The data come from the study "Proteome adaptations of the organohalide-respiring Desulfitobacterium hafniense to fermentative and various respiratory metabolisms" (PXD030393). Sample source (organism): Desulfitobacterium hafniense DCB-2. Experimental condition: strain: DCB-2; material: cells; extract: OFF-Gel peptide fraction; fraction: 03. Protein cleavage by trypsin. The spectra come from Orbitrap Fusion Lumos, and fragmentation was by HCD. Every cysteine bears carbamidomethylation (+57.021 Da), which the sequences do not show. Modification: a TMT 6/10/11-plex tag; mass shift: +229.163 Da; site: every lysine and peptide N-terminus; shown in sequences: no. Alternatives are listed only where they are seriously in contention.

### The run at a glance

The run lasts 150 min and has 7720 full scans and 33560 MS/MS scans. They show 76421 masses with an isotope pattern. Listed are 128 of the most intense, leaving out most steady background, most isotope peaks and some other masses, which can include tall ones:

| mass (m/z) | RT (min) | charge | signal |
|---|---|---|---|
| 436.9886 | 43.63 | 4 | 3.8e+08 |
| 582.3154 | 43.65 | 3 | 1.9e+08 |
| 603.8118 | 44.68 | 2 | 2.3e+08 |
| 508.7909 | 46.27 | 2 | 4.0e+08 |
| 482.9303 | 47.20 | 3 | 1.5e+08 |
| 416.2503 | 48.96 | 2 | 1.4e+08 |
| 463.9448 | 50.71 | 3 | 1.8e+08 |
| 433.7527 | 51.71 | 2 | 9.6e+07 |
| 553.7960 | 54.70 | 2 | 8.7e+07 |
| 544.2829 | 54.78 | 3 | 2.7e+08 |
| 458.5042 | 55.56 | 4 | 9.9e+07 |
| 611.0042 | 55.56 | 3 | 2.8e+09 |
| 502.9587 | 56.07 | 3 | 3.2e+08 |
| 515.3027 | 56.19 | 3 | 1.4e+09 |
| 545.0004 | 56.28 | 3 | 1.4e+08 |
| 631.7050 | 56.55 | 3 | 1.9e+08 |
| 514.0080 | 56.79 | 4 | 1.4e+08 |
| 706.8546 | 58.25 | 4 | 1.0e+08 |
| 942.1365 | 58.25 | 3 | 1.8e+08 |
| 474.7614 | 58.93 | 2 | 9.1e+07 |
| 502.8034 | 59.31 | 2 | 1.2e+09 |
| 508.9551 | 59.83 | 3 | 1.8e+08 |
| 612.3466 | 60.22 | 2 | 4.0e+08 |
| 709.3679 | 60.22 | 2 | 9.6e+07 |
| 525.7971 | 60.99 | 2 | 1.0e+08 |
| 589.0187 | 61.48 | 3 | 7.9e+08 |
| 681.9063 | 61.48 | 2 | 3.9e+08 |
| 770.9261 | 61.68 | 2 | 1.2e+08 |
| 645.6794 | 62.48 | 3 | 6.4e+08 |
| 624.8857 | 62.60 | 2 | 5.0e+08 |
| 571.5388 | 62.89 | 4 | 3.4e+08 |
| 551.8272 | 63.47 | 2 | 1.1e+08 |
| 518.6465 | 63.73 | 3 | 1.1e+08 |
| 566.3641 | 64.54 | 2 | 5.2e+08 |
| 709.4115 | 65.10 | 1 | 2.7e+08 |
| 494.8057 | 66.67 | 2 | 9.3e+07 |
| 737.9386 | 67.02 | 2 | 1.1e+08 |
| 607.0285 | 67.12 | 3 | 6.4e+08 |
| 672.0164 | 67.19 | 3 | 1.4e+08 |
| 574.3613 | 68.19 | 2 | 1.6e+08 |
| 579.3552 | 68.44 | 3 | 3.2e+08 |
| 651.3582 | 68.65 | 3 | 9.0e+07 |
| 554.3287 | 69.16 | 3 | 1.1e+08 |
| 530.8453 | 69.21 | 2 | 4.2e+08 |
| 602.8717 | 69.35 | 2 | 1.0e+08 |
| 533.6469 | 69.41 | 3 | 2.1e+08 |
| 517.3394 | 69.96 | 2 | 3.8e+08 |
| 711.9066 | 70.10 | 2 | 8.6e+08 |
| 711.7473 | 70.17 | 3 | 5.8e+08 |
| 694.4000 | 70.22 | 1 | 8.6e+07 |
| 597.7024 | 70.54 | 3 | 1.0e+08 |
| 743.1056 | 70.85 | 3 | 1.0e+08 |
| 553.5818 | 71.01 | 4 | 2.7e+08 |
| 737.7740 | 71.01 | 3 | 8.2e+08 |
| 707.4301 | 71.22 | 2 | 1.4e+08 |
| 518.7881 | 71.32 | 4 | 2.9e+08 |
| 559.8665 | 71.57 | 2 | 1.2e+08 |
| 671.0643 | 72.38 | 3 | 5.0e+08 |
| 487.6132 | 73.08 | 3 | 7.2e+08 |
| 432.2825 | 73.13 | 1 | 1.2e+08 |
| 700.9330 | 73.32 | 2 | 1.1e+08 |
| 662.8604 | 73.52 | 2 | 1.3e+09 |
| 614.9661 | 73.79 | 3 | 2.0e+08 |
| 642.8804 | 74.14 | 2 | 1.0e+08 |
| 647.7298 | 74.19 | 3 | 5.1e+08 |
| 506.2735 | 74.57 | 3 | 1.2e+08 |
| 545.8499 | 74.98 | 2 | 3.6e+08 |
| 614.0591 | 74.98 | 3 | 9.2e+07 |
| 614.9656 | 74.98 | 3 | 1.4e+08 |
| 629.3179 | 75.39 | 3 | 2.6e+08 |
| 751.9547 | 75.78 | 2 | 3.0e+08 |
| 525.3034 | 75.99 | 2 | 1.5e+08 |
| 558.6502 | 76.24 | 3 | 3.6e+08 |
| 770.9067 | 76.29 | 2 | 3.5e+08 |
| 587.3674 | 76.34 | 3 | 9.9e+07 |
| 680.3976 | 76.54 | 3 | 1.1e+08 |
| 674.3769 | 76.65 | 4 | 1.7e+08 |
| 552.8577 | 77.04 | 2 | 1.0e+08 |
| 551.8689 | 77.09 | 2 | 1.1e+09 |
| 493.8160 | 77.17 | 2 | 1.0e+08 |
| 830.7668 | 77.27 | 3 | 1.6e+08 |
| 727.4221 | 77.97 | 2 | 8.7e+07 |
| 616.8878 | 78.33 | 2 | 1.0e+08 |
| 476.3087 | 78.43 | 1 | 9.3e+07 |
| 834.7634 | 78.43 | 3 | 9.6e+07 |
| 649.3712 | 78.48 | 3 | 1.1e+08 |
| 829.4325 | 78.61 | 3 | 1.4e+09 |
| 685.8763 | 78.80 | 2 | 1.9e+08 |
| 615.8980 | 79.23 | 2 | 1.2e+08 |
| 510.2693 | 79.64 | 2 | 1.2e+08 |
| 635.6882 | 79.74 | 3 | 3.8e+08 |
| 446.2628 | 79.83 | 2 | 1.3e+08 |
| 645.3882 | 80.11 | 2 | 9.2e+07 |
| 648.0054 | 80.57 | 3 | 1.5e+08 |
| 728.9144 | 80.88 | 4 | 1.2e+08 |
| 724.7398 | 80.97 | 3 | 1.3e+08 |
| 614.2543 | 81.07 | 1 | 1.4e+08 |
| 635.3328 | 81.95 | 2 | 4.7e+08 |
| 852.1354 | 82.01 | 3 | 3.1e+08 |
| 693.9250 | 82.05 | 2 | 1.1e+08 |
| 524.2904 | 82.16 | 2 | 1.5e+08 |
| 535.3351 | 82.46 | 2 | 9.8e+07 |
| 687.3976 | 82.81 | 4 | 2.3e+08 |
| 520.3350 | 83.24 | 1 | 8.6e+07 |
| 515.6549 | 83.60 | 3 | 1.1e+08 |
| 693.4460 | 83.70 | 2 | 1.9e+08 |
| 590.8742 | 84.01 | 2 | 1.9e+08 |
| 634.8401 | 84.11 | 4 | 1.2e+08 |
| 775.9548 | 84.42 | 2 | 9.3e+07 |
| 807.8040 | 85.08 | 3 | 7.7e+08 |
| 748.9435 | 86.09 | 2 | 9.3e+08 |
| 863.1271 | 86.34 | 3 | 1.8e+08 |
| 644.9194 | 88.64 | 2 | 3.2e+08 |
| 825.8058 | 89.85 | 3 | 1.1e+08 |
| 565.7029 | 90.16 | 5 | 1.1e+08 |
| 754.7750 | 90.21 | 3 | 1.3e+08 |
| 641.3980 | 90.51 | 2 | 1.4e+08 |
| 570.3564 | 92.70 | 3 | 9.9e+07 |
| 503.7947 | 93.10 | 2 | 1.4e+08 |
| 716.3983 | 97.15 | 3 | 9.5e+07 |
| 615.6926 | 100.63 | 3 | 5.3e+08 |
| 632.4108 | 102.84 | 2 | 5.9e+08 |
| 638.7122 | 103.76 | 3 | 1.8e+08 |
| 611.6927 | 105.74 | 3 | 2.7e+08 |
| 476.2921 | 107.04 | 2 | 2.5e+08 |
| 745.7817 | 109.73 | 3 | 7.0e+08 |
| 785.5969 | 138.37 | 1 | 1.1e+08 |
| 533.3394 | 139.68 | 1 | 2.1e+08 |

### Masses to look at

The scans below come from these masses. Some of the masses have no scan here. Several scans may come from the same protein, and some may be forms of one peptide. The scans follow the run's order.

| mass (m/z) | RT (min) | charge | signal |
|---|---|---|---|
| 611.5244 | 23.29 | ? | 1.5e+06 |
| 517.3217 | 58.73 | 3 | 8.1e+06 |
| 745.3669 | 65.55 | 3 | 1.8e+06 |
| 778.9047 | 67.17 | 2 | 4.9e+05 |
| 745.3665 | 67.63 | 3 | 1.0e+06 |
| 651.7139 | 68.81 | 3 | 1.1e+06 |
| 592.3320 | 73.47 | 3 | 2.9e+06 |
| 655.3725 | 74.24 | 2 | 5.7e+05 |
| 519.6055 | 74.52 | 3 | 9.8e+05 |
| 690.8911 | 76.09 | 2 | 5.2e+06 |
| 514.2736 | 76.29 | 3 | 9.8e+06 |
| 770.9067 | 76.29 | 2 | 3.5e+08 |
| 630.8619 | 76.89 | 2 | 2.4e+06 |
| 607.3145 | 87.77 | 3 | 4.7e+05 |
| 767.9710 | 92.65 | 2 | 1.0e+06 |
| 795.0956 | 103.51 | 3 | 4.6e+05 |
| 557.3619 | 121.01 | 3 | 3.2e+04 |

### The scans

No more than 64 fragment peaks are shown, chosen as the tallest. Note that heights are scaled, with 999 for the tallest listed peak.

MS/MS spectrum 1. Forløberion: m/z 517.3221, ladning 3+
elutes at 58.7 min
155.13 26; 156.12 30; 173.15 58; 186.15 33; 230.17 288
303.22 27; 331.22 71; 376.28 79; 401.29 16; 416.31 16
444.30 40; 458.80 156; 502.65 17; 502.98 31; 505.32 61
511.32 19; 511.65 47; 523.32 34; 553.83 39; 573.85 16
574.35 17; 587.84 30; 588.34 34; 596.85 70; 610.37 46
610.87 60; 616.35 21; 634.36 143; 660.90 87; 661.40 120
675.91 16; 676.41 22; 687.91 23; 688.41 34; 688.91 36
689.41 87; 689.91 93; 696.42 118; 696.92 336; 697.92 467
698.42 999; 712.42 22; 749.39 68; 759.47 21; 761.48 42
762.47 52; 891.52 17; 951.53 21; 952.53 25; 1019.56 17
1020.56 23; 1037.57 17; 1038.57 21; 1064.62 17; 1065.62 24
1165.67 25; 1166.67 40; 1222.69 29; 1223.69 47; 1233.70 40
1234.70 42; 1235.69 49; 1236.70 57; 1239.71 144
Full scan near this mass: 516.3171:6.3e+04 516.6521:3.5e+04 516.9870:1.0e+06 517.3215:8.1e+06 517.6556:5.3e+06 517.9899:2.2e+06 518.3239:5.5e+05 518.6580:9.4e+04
Ranking:
#1 TLEDKEK: weak, 40%
Source protein: DUF3991 domain-containing protein (DSY4633, Q24NH0), if the peptide is right
Identified fragments:
| m/z | ion |
|---|---|
| 230.17 | whole tag |
| 303.22 | a1 |
| 331.22 | b1 |
| 376.28 | y1 |
| 416.31 | a2 |
| 444.30 | b2 |
| 505.32 | y2 |
| 511.32 | p-H2O^3 |
| 523.32 | b5^2 |
| 553.83 | y5^2 |
| 587.84 | b6^2 |
| 588.34 | b6^2 isotope |
| 610.37 | y6^2 |
| 610.87 | y6^2 isotope |

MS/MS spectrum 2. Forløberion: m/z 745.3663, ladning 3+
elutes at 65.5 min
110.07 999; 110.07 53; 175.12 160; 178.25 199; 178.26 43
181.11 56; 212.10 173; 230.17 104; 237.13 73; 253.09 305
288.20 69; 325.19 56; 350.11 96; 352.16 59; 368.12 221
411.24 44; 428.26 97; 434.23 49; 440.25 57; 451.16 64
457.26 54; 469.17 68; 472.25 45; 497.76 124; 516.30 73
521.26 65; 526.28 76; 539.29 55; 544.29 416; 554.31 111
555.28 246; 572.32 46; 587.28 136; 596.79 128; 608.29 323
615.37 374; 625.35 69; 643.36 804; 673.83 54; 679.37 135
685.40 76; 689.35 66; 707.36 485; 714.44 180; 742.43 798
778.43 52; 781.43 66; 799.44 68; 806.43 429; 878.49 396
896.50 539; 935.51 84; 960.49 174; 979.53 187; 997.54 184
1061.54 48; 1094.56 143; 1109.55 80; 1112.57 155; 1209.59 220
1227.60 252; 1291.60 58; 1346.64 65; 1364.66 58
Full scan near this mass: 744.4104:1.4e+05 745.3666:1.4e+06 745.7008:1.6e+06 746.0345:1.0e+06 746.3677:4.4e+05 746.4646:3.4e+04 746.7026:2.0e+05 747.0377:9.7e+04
Ranking:
#1 M[Oxidation]GSSVVHDDTPNIQGM[Dioxidation]IR: strong, 85%
Source protein: Large ribosomal subunit protein uL30 (rpmD, B8G1Y4)
Identified fragments:
| m/z | ion |
|---|---|
| 110.07 | imm. H |
| 175.12 | y1 |
| 230.17 | whole tag |
| 288.20 | y2 |
| 325.19 | internal-PNI |
| 352.16 | internal-VHD |
| 368.12 | internal-HDD |
| 434.23 | b2 |
| 457.26 | b3-CH4SO |
| 469.17 | internal-HDDT |
| 472.25 | b7^2 |
| 521.26 | b3 |
| 544.29 | b4-CH4SO |
| 587.28 | b9^2 |
| 608.29 | b4 |
| 643.36 | b5-CH4SO |
| 679.37 | a5 |
| 689.35 | b5-H2O |
| 707.36 | b5 |
| 742.43 | b6-CH4SO |
| 778.43 | a6 |
| 806.43 | b6 |
| 960.49 | y8 |
| 1061.54 | y9 |
| 1109.55 | b9-CH4SO |
| 1291.60 | y11 |

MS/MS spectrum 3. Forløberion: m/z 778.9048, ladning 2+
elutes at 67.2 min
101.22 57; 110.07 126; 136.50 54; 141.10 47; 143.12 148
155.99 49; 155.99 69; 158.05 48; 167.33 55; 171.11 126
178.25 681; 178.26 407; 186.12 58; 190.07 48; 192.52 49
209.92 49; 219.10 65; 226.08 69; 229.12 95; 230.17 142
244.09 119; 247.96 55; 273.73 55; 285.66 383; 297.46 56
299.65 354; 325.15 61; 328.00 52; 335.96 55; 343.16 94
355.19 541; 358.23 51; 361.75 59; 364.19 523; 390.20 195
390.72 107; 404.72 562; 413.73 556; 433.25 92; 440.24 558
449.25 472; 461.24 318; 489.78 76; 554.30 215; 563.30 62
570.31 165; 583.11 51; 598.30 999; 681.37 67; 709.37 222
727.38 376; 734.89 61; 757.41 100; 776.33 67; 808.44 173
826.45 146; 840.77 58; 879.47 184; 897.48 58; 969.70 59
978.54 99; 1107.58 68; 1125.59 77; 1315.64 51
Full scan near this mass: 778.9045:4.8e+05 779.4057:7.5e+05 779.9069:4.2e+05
Ranking: no peptide assigned

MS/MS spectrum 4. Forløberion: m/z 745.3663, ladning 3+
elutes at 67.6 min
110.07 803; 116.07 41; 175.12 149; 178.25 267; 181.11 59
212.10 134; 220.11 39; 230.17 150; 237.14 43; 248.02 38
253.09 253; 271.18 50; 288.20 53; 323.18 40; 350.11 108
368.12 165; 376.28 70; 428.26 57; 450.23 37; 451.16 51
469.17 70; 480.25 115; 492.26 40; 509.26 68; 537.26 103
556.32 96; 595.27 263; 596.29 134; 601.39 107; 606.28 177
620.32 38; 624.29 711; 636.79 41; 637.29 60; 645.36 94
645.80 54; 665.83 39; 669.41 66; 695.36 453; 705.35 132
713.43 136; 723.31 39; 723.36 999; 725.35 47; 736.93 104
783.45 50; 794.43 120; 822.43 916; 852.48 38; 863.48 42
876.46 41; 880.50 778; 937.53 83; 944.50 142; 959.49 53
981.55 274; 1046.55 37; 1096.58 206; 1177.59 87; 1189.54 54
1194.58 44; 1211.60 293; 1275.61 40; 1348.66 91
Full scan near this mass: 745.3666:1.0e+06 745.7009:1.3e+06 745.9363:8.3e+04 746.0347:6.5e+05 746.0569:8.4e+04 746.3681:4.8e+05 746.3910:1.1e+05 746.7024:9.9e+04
Ranking:
#1 M[Dioxidation]GSSVVHDDTPNIQGM[Oxidation]IR: strong, 90%
Source protein: Large ribosomal subunit protein uL30 (rpmD, B8G1Y4)
Identified fragments:
| m/z | ion |
|---|---|
| 110.07 | imm. H |
| 175.12 | y1 |
| 212.10 | internal-PN |
| 230.17 | whole tag |
| 237.14 | internal-VH |
| 253.09 | internal-HD |
| 271.18 | y2-NH3 |
| 288.20 | y2 |
| 368.12 | internal-HDD |
| 428.26 | y4-CH4SO |
| 450.23 | b2 |
| 469.17 | internal-HDDT |
| 480.25 | b7^2 |
| 492.26 | y4 |
| 509.26 | a3 |
| 537.26 | b3 |
| 556.32 | y5-CH4SO |
| 595.27 | b9^2 |
| 596.29 | a4 |
| 606.28 | b4-H2O |
| 620.32 | y5 |
| 624.29 | b4 |
| 636.79 | b10-H2O^2 |
| 637.29 | b10-H2O^2 isotope |
| 645.80 | b10^2 |
| 669.41 | y6-CH4SO |
| 695.36 | a5 |
| 705.35 | b5-H2O |
| 723.36 | b5 |
| 783.45 | y7-CH4SO |
| 794.43 | a6 |
| 822.43 | b6 |
| 880.50 | y8-CH4SO |
| 944.50 | y8 |
| 959.49 | b7 |
| 981.55 | y9-CH4SO |
| 1096.58 | y10-CH4SO |
| 1189.54 | b9 |
| 1211.60 | y11-CH4SO |
| 1275.61 | y11 |
| 1348.66 | y12-CH4SO |

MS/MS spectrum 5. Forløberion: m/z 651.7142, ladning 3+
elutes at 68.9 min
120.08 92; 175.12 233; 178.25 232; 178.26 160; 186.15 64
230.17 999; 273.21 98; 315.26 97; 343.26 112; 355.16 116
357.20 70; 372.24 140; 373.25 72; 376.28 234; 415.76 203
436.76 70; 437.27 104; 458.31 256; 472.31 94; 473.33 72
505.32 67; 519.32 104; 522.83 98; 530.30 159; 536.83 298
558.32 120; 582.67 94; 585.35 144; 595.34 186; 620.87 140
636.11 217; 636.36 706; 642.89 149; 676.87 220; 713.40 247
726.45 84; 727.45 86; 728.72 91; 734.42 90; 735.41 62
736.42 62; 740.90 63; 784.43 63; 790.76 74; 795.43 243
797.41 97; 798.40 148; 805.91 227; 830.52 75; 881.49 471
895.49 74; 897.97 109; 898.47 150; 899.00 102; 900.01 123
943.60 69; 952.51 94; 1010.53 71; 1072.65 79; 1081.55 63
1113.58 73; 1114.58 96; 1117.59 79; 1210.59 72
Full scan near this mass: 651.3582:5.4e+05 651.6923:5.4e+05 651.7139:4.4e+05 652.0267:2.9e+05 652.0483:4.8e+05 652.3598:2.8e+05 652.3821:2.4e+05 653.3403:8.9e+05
Ranking:
#1 KGEGIEPAPEQLAR: strong, 90%
Source protein: DEAD/H associated domain protein (Dhaf_1574, B8FP99)
Identified fragments:
| m/z | ion |
|---|---|
| 175.12 | y1 |
| 230.17 | whole tag |
| 355.16 | internal-PEQ |
| 357.20 | y6^2 |
| 415.76 | b4^2 |
| 472.31 | b5^2 |
| 536.83 | b6^2 |
| 585.35 | b7^2 |
| 620.87 | b8^2 |
| 713.40 | y6 |
| 784.43 | y7 |
| 830.52 | b4 |
| 881.49 | y8 |
| 943.60 | b5 |
| 1010.53 | y9 |
| 1072.65 | b6 |

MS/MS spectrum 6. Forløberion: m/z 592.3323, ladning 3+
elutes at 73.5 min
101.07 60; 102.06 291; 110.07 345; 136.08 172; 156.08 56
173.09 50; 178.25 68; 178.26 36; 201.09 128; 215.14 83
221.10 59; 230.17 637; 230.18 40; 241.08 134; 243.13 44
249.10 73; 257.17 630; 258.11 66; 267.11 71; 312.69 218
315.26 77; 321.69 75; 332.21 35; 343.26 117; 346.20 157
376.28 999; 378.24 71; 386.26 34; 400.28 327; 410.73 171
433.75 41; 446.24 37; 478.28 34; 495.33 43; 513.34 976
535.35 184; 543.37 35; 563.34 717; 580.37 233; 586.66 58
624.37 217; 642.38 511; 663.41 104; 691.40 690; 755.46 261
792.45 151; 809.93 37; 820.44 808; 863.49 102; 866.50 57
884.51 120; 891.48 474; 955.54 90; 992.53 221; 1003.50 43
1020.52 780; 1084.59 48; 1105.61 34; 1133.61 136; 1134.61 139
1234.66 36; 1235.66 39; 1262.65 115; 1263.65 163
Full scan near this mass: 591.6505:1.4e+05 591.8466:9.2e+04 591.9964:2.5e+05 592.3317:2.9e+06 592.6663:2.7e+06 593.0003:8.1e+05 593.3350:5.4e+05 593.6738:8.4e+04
Ranking:
#1 LGYQEAELEHK: very strong, 99%
Source protein: Putative PAS/PAC sensor protein (Dhaf_1749, B8FPY1)
Identified fragments:
| m/z | ion |
|---|---|
| 101.07 | imm. Q |
| 102.06 | imm. E |
| 110.07 | imm. H |
| 136.08 | imm. Y |
| 173.09 | internal-EA-CO |
| 201.09 | internal-EA |
| 215.14 | internal-EL-CO |
| 230.17 | whole tag |
| 243.13 | internal-EL |
| 249.10 | internal-EH-H2O |
| 257.17 | y2^2 |
| 258.11 | internal-QE |
| 267.11 | internal-EH |
| 312.69 | y3-H2O^2 |
| 315.26 | a1 |
| 321.69 | y3^2 |
| 343.26 | b1 |
| 376.28 | y1 |
| 378.24 | y4^2 |
| 400.28 | b2 |
| 433.75 | y5-H2O^2 |
| 478.28 | y6^2 |
| 495.33 | y2-H2O |
| 513.34 | y2 |
| 535.35 | a3 |
| 563.34 | b3 |
| 624.37 | y3-H2O |
| 642.38 | y3 |
| 663.41 | a4 |
| 691.40 | b4 |
| 755.46 | y4 |
| 792.45 | a5 |
| 820.44 | b5 |
| 863.49 | a6 |
| 866.50 | y5-H2O |
| 884.51 | y5 |
| 891.48 | b6 |
| 955.54 | y6 |
| 992.53 | a7 |
| 1003.50 | b7-NH3 |
| 1020.52 | b7 |
| 1084.59 | y7 |
| 1105.61 | a8 |
| 1133.61 | b8 |
| 1134.61 | b8 isotope |
| 1234.66 | a9 |
| 1235.66 | a9 isotope |
| 1262.65 | b9 |
| 1263.65 | b9 isotope |

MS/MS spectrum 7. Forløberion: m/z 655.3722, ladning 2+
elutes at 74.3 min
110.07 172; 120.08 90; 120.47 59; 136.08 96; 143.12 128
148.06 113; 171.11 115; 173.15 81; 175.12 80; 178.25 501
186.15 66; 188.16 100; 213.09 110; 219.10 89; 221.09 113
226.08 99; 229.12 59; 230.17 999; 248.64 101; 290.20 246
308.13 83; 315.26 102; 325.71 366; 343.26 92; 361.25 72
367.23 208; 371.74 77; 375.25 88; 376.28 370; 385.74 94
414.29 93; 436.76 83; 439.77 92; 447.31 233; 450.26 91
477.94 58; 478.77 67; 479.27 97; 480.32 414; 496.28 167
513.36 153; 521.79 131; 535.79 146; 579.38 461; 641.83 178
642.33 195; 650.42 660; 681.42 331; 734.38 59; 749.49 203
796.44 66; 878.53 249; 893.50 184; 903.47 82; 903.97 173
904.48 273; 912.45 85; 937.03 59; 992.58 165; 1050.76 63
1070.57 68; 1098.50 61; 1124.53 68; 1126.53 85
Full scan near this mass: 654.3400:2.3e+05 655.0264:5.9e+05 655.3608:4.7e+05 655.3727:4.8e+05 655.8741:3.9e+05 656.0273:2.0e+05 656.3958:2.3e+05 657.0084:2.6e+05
Ranking:
#1 HLVAVENVAE: very strong, 99%
Source protein: Large ribosomal subunit protein uL30 (rpmD, B8G1Y4)
Identified fragments:
| m/z | ion |
|---|---|
| 110.07 | imm. H |
| 148.06 | y1 |
| 219.10 | y2 |
| 230.17 | whole tag |
| 367.23 | b1 |
| 375.25 | b5^2 |
| 439.77 | b6^2 |
| 480.32 | b2 |
| 579.38 | b3 |
| 650.42 | b4 |
| 749.49 | b5 |
| 878.53 | b6 |
| 992.58 | b7 |

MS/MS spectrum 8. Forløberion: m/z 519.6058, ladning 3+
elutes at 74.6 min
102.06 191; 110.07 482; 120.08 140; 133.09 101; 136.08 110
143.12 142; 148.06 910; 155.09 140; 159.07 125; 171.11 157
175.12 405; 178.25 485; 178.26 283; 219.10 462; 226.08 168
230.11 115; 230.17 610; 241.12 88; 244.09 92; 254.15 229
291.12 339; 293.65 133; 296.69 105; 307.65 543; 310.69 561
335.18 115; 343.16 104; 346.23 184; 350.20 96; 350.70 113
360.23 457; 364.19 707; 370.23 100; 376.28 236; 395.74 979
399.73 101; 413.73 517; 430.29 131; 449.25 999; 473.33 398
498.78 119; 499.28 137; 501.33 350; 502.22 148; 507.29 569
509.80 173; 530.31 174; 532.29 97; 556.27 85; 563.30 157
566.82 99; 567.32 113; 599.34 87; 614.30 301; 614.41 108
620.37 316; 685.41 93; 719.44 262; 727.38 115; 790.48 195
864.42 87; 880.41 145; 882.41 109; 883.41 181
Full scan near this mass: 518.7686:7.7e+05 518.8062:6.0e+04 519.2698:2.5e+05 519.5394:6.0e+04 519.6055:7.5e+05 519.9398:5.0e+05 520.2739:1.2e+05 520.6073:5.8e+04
Relative to scan 7, this peptide measures about 247.07 Da heavier. Recurring here: that scan's y1 and y2. Moved by the same mass, divided by the ion's charge: that scan's b1 to 614.30 (b3 here), b2 to 727.38 (b4 here), b5^2 to 498.78 (b7^2 here), b6^2 to 563.30 (b8^2 here).
Ranking:
#1 CAH[Oxidation]LVAVENVAE: moderate, 75%
Source protein: Large ribosomal subunit protein uL30 (rpmD, B8G1Y4), if the peptide is right
Identified fragments:
| m/z | ion |
|---|---|
| 102.06 | imm. E |
| 110.07 | imm. H |
| 148.06 | y1 |
| 219.10 | y2 |
| 230.17 | whole tag |
| 307.65 | b3^2 |
| 343.16 | internal-VEN |
| 364.19 | b4^2 |
| 413.73 | b5^2 |
| 449.25 | b6^2 |
| 498.78 | b7^2 |
| 499.28 | b7^2 isotope |
| 563.30 | b8^2 |
| 614.30 | b3 |
| 727.38 | b4 |

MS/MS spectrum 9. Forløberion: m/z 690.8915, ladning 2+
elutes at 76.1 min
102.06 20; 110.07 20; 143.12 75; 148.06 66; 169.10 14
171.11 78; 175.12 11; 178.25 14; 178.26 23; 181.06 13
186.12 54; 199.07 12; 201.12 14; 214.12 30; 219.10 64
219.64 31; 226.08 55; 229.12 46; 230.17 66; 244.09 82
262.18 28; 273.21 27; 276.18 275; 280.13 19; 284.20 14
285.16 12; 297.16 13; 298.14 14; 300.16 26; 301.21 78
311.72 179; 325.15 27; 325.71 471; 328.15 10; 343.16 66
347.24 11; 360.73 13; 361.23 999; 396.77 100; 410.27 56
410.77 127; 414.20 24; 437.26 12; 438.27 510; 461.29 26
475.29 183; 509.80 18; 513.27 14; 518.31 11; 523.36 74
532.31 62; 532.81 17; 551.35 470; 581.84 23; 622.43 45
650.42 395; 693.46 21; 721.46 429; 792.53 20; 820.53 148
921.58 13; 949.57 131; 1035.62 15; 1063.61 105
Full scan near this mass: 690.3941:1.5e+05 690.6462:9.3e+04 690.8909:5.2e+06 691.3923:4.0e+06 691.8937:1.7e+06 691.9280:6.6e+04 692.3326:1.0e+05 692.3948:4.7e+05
Relative to scan 7, this peptide measures about 71.04 Da heavier. Recurring here: that scan's y1 and y2. Moved by the same mass: that scan's b1 to 438.27 (b2 here), b2 to 551.35 (b3 here), b3 to 650.42 (b4 here), b4 to 721.46 (b5 here), b5 to 820.53 (b6 here).
Ranking:
#1 AHLVAVENVAE: very strong, 99%
Source protein: Large ribosomal subunit protein uL30 (rpmD, B8G1Y4)
Identified fragments:
| m/z | ion |
|---|---|
| 102.06 | imm. E |
| 110.07 | imm. H |
| 143.12 | internal-VA-CO |
| 148.06 | y1 |
| 171.11 | internal-VA |
| 186.12 | internal-NV-CO |
| 201.12 | internal-VE-CO |
| 214.12 | internal-NV |
| 219.10 | y2 |
| 226.08 | internal-EN-H2O |
| 229.12 | internal-VE |
| 230.17 | whole tag |
| 244.09 | internal-EN |
| 273.21 | a1 |
| 284.20 | internal-LVA |
| 285.16 | internal-NVA |
| 300.16 | y3-H2O |
| 301.21 | b1 |
| 325.15 | internal-VEN-H2O |
| 343.16 | internal-VEN |
| 361.23 | b5^2 |
| 410.27 | a2 |
| 410.77 | b6^2 |
| 414.20 | y4-H2O |
| 438.27 | b2 |
| 475.29 | b7^2 |
| 523.36 | a3 |
| 532.31 | b8^2 |
| 551.35 | b3 |
| 581.84 | b9^2 |
| 622.43 | a4 |
| 650.42 | b4 |
| 693.46 | a5 |
| 721.46 | b5 |
| 792.53 | a6 |
| 820.53 | b6 |
| 921.58 | a7 |
| 949.57 | b7 |
| 1035.62 | a8 |
| 1063.61 | b8 |

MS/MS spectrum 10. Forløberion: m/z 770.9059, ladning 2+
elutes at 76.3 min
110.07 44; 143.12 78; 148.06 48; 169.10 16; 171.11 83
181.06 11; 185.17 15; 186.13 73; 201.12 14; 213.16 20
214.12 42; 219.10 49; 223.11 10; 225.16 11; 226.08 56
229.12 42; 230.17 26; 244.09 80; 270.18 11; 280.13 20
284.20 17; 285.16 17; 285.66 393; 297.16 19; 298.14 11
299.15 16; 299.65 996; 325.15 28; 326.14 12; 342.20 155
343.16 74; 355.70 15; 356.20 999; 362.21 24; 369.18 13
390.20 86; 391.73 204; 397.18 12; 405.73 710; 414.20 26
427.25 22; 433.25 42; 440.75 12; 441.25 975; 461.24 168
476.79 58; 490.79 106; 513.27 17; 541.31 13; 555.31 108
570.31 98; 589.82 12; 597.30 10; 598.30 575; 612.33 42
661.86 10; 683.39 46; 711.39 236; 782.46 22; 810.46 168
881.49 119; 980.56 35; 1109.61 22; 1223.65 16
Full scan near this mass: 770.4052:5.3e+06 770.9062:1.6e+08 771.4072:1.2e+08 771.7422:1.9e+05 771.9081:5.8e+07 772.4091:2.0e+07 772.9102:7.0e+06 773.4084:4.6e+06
Against scan 9, the neutral mass is about 160.03 Da heavier. Shared peaks include scan 9's y1 and y2. Shifted by that mass: scan 9's b1 to 461.24 (b2 here), b2 to 598.30 (b3 here), b3 to 711.39 (b4 here), b4 to 810.46 (b5 here), b5 to 881.49 (b6 here).
Ranking:
#1 CAHLVAVENVAE: very strong, 99%
Source protein: Large ribosomal subunit protein uL30 (rpmD, B8G1Y4)
Identified fragments:
| m/z | ion |
|---|---|
| 110.07 | imm. H |
| 148.06 | y1 |
| 219.10 | y2 |
| 230.17 | whole tag |
| 270.18 | internal-VAV |
| 284.20 | internal-LVA |
| 285.16 | internal-NVA |
| 325.15 | internal-VEN-H2O |
| 343.16 | internal-VEN |
| 362.21 | a1 |
| 390.20 | b1 |
| 414.20 | y4-H2O |
| 433.25 | a2 |
| 441.25 | b6^2 |
| 461.24 | b2 |
| 490.79 | b7^2 |
| 555.31 | b8^2 |
| 570.31 | a3 |
| 598.30 | b3 |
| 612.33 | b9^2 |
| 661.86 | b10^2 |
| 683.39 | a4 |
| 711.39 | b4 |
| 782.46 | a5 |
| 810.46 | b5 |
| 881.49 | b6 |
| 980.56 | b7 |
| 1109.61 | b8 |
| 1223.65 | b9 |

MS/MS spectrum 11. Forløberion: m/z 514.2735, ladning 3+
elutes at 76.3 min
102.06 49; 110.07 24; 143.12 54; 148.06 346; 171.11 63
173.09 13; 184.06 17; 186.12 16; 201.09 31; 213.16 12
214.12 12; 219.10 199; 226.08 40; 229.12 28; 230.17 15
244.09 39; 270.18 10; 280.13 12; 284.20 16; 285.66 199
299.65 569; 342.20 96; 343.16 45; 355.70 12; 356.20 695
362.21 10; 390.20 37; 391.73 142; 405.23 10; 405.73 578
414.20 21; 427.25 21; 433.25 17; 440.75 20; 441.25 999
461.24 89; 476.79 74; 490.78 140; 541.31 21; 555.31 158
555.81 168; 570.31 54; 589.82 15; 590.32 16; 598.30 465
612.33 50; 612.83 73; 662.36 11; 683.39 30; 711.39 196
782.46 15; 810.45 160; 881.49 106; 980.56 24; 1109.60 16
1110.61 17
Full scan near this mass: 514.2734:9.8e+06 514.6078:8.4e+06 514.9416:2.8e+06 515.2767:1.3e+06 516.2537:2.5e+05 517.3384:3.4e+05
Same neutral mass as scan 10, at another charge and at about the same time. Shared peaks include scan 10's b6^2, b7, b7^2, b8, b8^2, b9^2, y1 and y2.
Ranking:
#1 CAHLVAVENVAE: very strong, 99%
Source protein: Large ribosomal subunit protein uL30 (rpmD, B8G1Y4)
Identified fragments:
| m/z | ion |
|---|---|
| 102.06 | imm. E |
| 110.07 | imm. H |
| 143.12 | internal-VA-CO |
| 148.06 | y1 |
| 171.11 | internal-VA |
| 186.12 | internal-NV-CO |
| 201.09 | y2-H2O |
| 213.16 | internal-LV |
| 214.12 | internal-NV |
| 219.10 | y2 |
| 226.08 | internal-EN-H2O |
| 229.12 | internal-VE |
| 230.17 | whole tag |
| 244.09 | internal-EN |
| 270.18 | internal-VAV |
| 284.20 | internal-LVA |
| 299.65 | b3^2 |
| 343.16 | internal-VEN |
| 356.20 | b4^2 |
| 362.21 | a1 |
| 390.20 | b1 |
| 405.73 | b5^2 |
| 414.20 | y4-H2O |
| 433.25 | a2 |
| 441.25 | b6^2 |
| 461.24 | b2 |
| 490.78 | b7^2 |
| 555.31 | b8^2 |
| 555.81 | b8^2 isotope |
| 570.31 | a3 |
| 598.30 | b3 |
| 612.33 | b9^2 |
| 612.83 | b9^2 isotope |
| 683.39 | a4 |
| 711.39 | b4 |
| 782.46 | a5 |
| 810.45 | b5 |
| 881.49 | b6 |
| 980.56 | b7 |
| 1109.60 | b8 |
| 1110.61 | b8 isotope |

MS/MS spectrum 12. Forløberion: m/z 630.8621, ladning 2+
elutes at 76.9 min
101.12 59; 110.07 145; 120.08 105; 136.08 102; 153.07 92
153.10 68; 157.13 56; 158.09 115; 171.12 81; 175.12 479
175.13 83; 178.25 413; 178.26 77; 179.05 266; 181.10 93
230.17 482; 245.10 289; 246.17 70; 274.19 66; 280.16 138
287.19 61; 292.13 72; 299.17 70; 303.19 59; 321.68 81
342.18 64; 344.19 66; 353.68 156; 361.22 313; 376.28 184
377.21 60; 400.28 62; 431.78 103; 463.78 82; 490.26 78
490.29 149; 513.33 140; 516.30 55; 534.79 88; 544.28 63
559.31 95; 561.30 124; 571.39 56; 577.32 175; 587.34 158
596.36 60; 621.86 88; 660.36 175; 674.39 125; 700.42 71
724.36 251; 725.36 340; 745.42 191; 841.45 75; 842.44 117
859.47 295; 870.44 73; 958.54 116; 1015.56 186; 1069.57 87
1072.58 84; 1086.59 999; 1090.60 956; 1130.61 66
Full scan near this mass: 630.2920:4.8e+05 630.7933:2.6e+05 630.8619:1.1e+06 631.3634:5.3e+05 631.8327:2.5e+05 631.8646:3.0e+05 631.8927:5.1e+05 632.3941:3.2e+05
Ranking:
#1 TAANLSEAVR: very weak, 25%
#2 TAALNSEAVR: very weak, 20%
Identified fragments, assuming the first:
| m/z | ion |
|---|---|
| 158.09 | y1-NH3 |
| 175.12 | y1 |
| 230.17 | whole tag |
| 274.19 | y2 |
| 299.17 | internal-ANL |
| 544.28 | y5-NH3 |
| 561.30 | y5 |
| 587.34 | b4 |
| 621.86 | p-H2O^2 |
| 674.39 | y6 |
| 700.42 | b5 |
| 841.45 | y8-H2O |
| 842.44 | y8-NH3 |
| 859.47 | y8 |
| 1069.57 | b9-NH3 |
| 1086.59 | b9 |

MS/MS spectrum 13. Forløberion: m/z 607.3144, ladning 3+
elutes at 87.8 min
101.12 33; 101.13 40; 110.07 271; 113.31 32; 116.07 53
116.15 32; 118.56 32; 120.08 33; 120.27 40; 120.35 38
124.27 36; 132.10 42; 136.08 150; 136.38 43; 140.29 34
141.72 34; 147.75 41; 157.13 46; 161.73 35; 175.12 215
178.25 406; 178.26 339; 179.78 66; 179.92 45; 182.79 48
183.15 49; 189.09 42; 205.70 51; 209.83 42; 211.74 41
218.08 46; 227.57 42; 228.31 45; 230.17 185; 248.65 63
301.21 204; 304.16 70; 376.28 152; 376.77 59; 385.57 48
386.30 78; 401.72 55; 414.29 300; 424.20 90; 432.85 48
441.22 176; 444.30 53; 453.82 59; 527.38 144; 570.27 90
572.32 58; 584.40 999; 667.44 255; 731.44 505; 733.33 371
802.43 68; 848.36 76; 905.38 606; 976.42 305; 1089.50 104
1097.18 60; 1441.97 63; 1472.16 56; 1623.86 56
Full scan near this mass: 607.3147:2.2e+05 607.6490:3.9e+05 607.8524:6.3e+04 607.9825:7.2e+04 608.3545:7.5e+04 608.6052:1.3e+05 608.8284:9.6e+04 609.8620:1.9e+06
Ranking:
#1 AILGM[Oxidation]LAGDYEHER: very strong, 99%
Source protein: DEAD/H associated domain protein (Dhaf_1574, B8FP99)
Identified fragments:
| m/z | ion |
|---|---|
| 110.07 | imm. H |
| 136.08 | imm. Y |
| 175.12 | y1 |
| 230.17 | whole tag |
| 301.21 | b1 |
| 304.16 | y2 |
| 386.30 | a2 |
| 414.29 | b2 |
| 424.20 | y3-NH3 |
| 441.22 | y3 |
| 527.38 | b3 |
| 570.27 | y4 |
| 584.40 | b4 |
| 667.44 | b5-CH4SO |
| 731.44 | b5 |
| 733.33 | y5 |
| 848.36 | y6 |
| 905.38 | y7 |
| 976.42 | y8 |
| 1089.50 | y9 |

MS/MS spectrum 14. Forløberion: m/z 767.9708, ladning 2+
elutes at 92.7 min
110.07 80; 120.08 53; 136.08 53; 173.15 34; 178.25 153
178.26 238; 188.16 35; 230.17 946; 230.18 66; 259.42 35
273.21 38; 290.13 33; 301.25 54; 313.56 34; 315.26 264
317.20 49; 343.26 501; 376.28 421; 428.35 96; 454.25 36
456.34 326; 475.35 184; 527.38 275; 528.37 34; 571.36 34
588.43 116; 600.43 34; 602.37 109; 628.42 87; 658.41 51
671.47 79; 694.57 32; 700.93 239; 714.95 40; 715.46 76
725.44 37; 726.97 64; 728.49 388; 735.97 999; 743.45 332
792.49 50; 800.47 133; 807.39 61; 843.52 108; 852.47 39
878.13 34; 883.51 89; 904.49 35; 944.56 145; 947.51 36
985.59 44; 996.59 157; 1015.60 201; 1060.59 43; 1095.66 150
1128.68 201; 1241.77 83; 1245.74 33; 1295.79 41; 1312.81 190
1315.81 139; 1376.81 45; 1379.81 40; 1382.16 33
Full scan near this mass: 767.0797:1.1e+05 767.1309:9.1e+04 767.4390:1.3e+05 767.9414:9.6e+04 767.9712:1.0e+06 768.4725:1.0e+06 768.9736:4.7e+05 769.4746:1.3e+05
Ranking:
#1 LLATDGM[Oxidation]LVK: very strong, 99%
Source protein: Arsenate reductase and related (Dhaf_2269, B8FST9)
Identified fragments:
| m/z | ion |
|---|---|
| 230.17 | whole tag |
| 315.26 | a1 |
| 343.26 | b1 |
| 376.28 | y1 |
| 428.35 | a2 |
| 456.34 | b2 |
| 475.35 | y2 |
| 527.38 | b3 |
| 588.43 | y3 |
| 600.43 | a4 |
| 628.42 | b4 |
| 671.47 | y4-CH4SO |
| 715.46 | a5 |
| 725.44 | b5-H2O |
| 728.49 | y5-CH4SO |
| 735.97 | p-CH4SO^2 |
| 743.45 | b5 |
| 792.49 | y5 |
| 800.47 | b6 |
| 843.52 | y6-CH4SO |
| 883.51 | b7-CH4SO |
| 944.56 | y7-CH4SO |
| 947.51 | b7 |
| 996.59 | b8-CH4SO |
| 1015.60 | y8-CH4SO |
| 1060.59 | b8 |
| 1095.66 | b9-CH4SO |
| 1128.68 | y9-CH4SO |

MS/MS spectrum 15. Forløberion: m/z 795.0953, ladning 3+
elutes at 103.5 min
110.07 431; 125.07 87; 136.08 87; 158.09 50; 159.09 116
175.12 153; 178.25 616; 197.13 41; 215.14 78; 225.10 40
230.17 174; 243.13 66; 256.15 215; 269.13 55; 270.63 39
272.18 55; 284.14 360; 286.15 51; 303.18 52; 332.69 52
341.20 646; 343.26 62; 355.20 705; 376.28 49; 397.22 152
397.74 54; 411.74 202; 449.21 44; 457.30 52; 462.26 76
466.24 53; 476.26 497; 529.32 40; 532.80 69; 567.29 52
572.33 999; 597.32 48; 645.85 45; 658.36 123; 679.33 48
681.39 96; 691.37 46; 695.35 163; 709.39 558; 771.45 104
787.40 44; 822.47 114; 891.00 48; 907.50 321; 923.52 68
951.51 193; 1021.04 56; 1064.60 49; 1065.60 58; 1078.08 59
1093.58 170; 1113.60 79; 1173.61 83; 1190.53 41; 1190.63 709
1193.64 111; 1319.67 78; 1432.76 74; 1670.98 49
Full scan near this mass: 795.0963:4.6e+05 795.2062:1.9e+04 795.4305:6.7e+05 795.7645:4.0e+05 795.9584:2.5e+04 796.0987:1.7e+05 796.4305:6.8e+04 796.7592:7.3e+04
Ranking:
#1 INDHLELEPWLVQTYQR: very strong, 99%
Source protein: Extracellular solute-binding protein family 5 (Dhaf_0337, B8G0Y5)
Identified fragments:
| m/z | ion |
|---|---|
| 110.07 | imm. H |
| 136.08 | imm. Y |
| 158.09 | y1-NH3 |
| 159.09 | imm. W |
| 175.12 | y1 |
| 215.14 | internal-LE-CO |
| 230.17 | whole tag |
| 243.13 | internal-LE |
| 256.15 | internal-PW-CO |
| 284.14 | internal-PW |
| 286.15 | y2-NH3 |
| 303.18 | y2 |
| 343.26 | b1 |
| 355.20 | b4^2 |
| 397.22 | internal-PWL |
| 411.74 | b5^2 |
| 449.21 | y3-NH3 |
| 457.30 | b2 |
| 466.24 | y3 |
| 476.26 | b6^2 |
| 532.80 | b7^2 |
| 567.29 | y4 |
| 572.33 | b3 |
| 597.32 | b8^2 |
| 645.85 | b9^2 |
| 681.39 | a4 |
| 691.37 | b4-H2O |
| 695.35 | y5 |
| 709.39 | b4 |
| 822.47 | b5 |
| 907.50 | y7 |
| 923.52 | a6 |
| 951.51 | b6 |
| 1064.60 | b7 |
| 1065.60 | b7 isotope |
| 1093.58 | y8 |
| 1173.61 | y9-NH3 |
| 1190.63 | y9 |
| 1193.64 | b8 |
| 1319.67 | y10 |
| 1432.76 | y11 |

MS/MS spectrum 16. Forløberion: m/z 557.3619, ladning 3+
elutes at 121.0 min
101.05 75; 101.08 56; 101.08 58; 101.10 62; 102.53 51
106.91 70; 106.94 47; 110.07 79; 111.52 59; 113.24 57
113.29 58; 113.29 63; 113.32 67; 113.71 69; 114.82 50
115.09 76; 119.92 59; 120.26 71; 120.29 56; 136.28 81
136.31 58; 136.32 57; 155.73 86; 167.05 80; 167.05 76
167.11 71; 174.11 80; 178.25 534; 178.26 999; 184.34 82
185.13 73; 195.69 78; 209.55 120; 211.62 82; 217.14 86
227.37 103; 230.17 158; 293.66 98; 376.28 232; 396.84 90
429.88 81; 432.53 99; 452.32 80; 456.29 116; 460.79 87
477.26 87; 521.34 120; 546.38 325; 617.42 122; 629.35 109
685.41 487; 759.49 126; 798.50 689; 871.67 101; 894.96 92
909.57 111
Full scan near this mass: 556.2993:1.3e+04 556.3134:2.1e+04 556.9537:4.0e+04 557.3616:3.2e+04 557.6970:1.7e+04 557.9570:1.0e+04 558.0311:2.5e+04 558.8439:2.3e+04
Ranking:
#1 QVIDILAAAGLK: strong, 90%
Source protein: Cobalamin B12-binding domain protein (Dhaf_3881, B8FSA9)
Identified fragments:
| m/z | ion |
|---|---|
| 230.17 | whole tag |
| 376.28 | y1 |
| 546.38 | y3 |
| 617.42 | y4 |
| 685.41 | b4 |
| 759.49 | y6 |
| 798.50 | b5 |

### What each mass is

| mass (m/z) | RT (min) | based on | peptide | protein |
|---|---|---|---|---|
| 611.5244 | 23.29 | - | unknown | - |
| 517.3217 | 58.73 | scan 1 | TLEDKEK (only a guess) | DUF3991 domain-containing protein (Q24NH0), if the peptide is right |
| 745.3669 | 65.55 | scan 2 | M[Oxidation]GSSVVHDDTPNIQGM[Dioxidation]IR | rpmD |
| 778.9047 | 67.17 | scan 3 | unknown | - |
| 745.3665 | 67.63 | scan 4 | M[Dioxidation]GSSVVHDDTPNIQGM[Oxidation]IR | rpmD |
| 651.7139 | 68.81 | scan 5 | KGEGIEPAPEQLAR | DEAD/H associated domain protein (B8FP99) |
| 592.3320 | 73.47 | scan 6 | LGYQEAELEHK | Putative PAS/PAC sensor protein (B8FPY1) |
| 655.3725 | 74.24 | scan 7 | HLVAVENVAE | rpmD |
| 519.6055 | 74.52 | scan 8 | CAH[Oxidation]LVAVENVAE (uncertain) | rpmD, if the peptide is right |
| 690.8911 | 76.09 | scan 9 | AHLVAVENVAE | rpmD |
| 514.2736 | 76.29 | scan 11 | CAHLVAVENVAE | rpmD |
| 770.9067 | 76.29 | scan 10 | CAHLVAVENVAE | rpmD |
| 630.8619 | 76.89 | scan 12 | TAANLSEAVR (only a guess) | - |
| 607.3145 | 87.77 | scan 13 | AILGM[Oxidation]LAGDYEHER | DEAD/H associated domain protein (B8FP99) |
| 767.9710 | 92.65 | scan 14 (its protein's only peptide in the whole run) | LLATDGM[Oxidation]LVK | Arsenate reductase and related (B8FST9) (rests on one peptide) |
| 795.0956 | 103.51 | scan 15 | INDHLELEPWLVQTYQR | Extracellular solute-binding protein family 5 (B8G0Y5) |
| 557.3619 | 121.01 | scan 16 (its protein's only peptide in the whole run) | QVIDILAAAGLK | Cobalamin B12-binding domain protein (B8FSA9) (rests on one peptide) |

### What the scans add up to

- Scans 2, 4, 7, 9, 10 and 11: 4 peptides of Large ribosomal subunit protein uL30 (rpmD, B8G1Y4). These scans cover residues 30-47 and 49-60 of its 60 residues. Scan 8 may belong here too.
- Scans 5 and 13: 2 peptides of DEAD/H associated domain protein (Dhaf_1574, B8FP99). These scans cover residues 448-461 and 840-853 of its 1379 residues.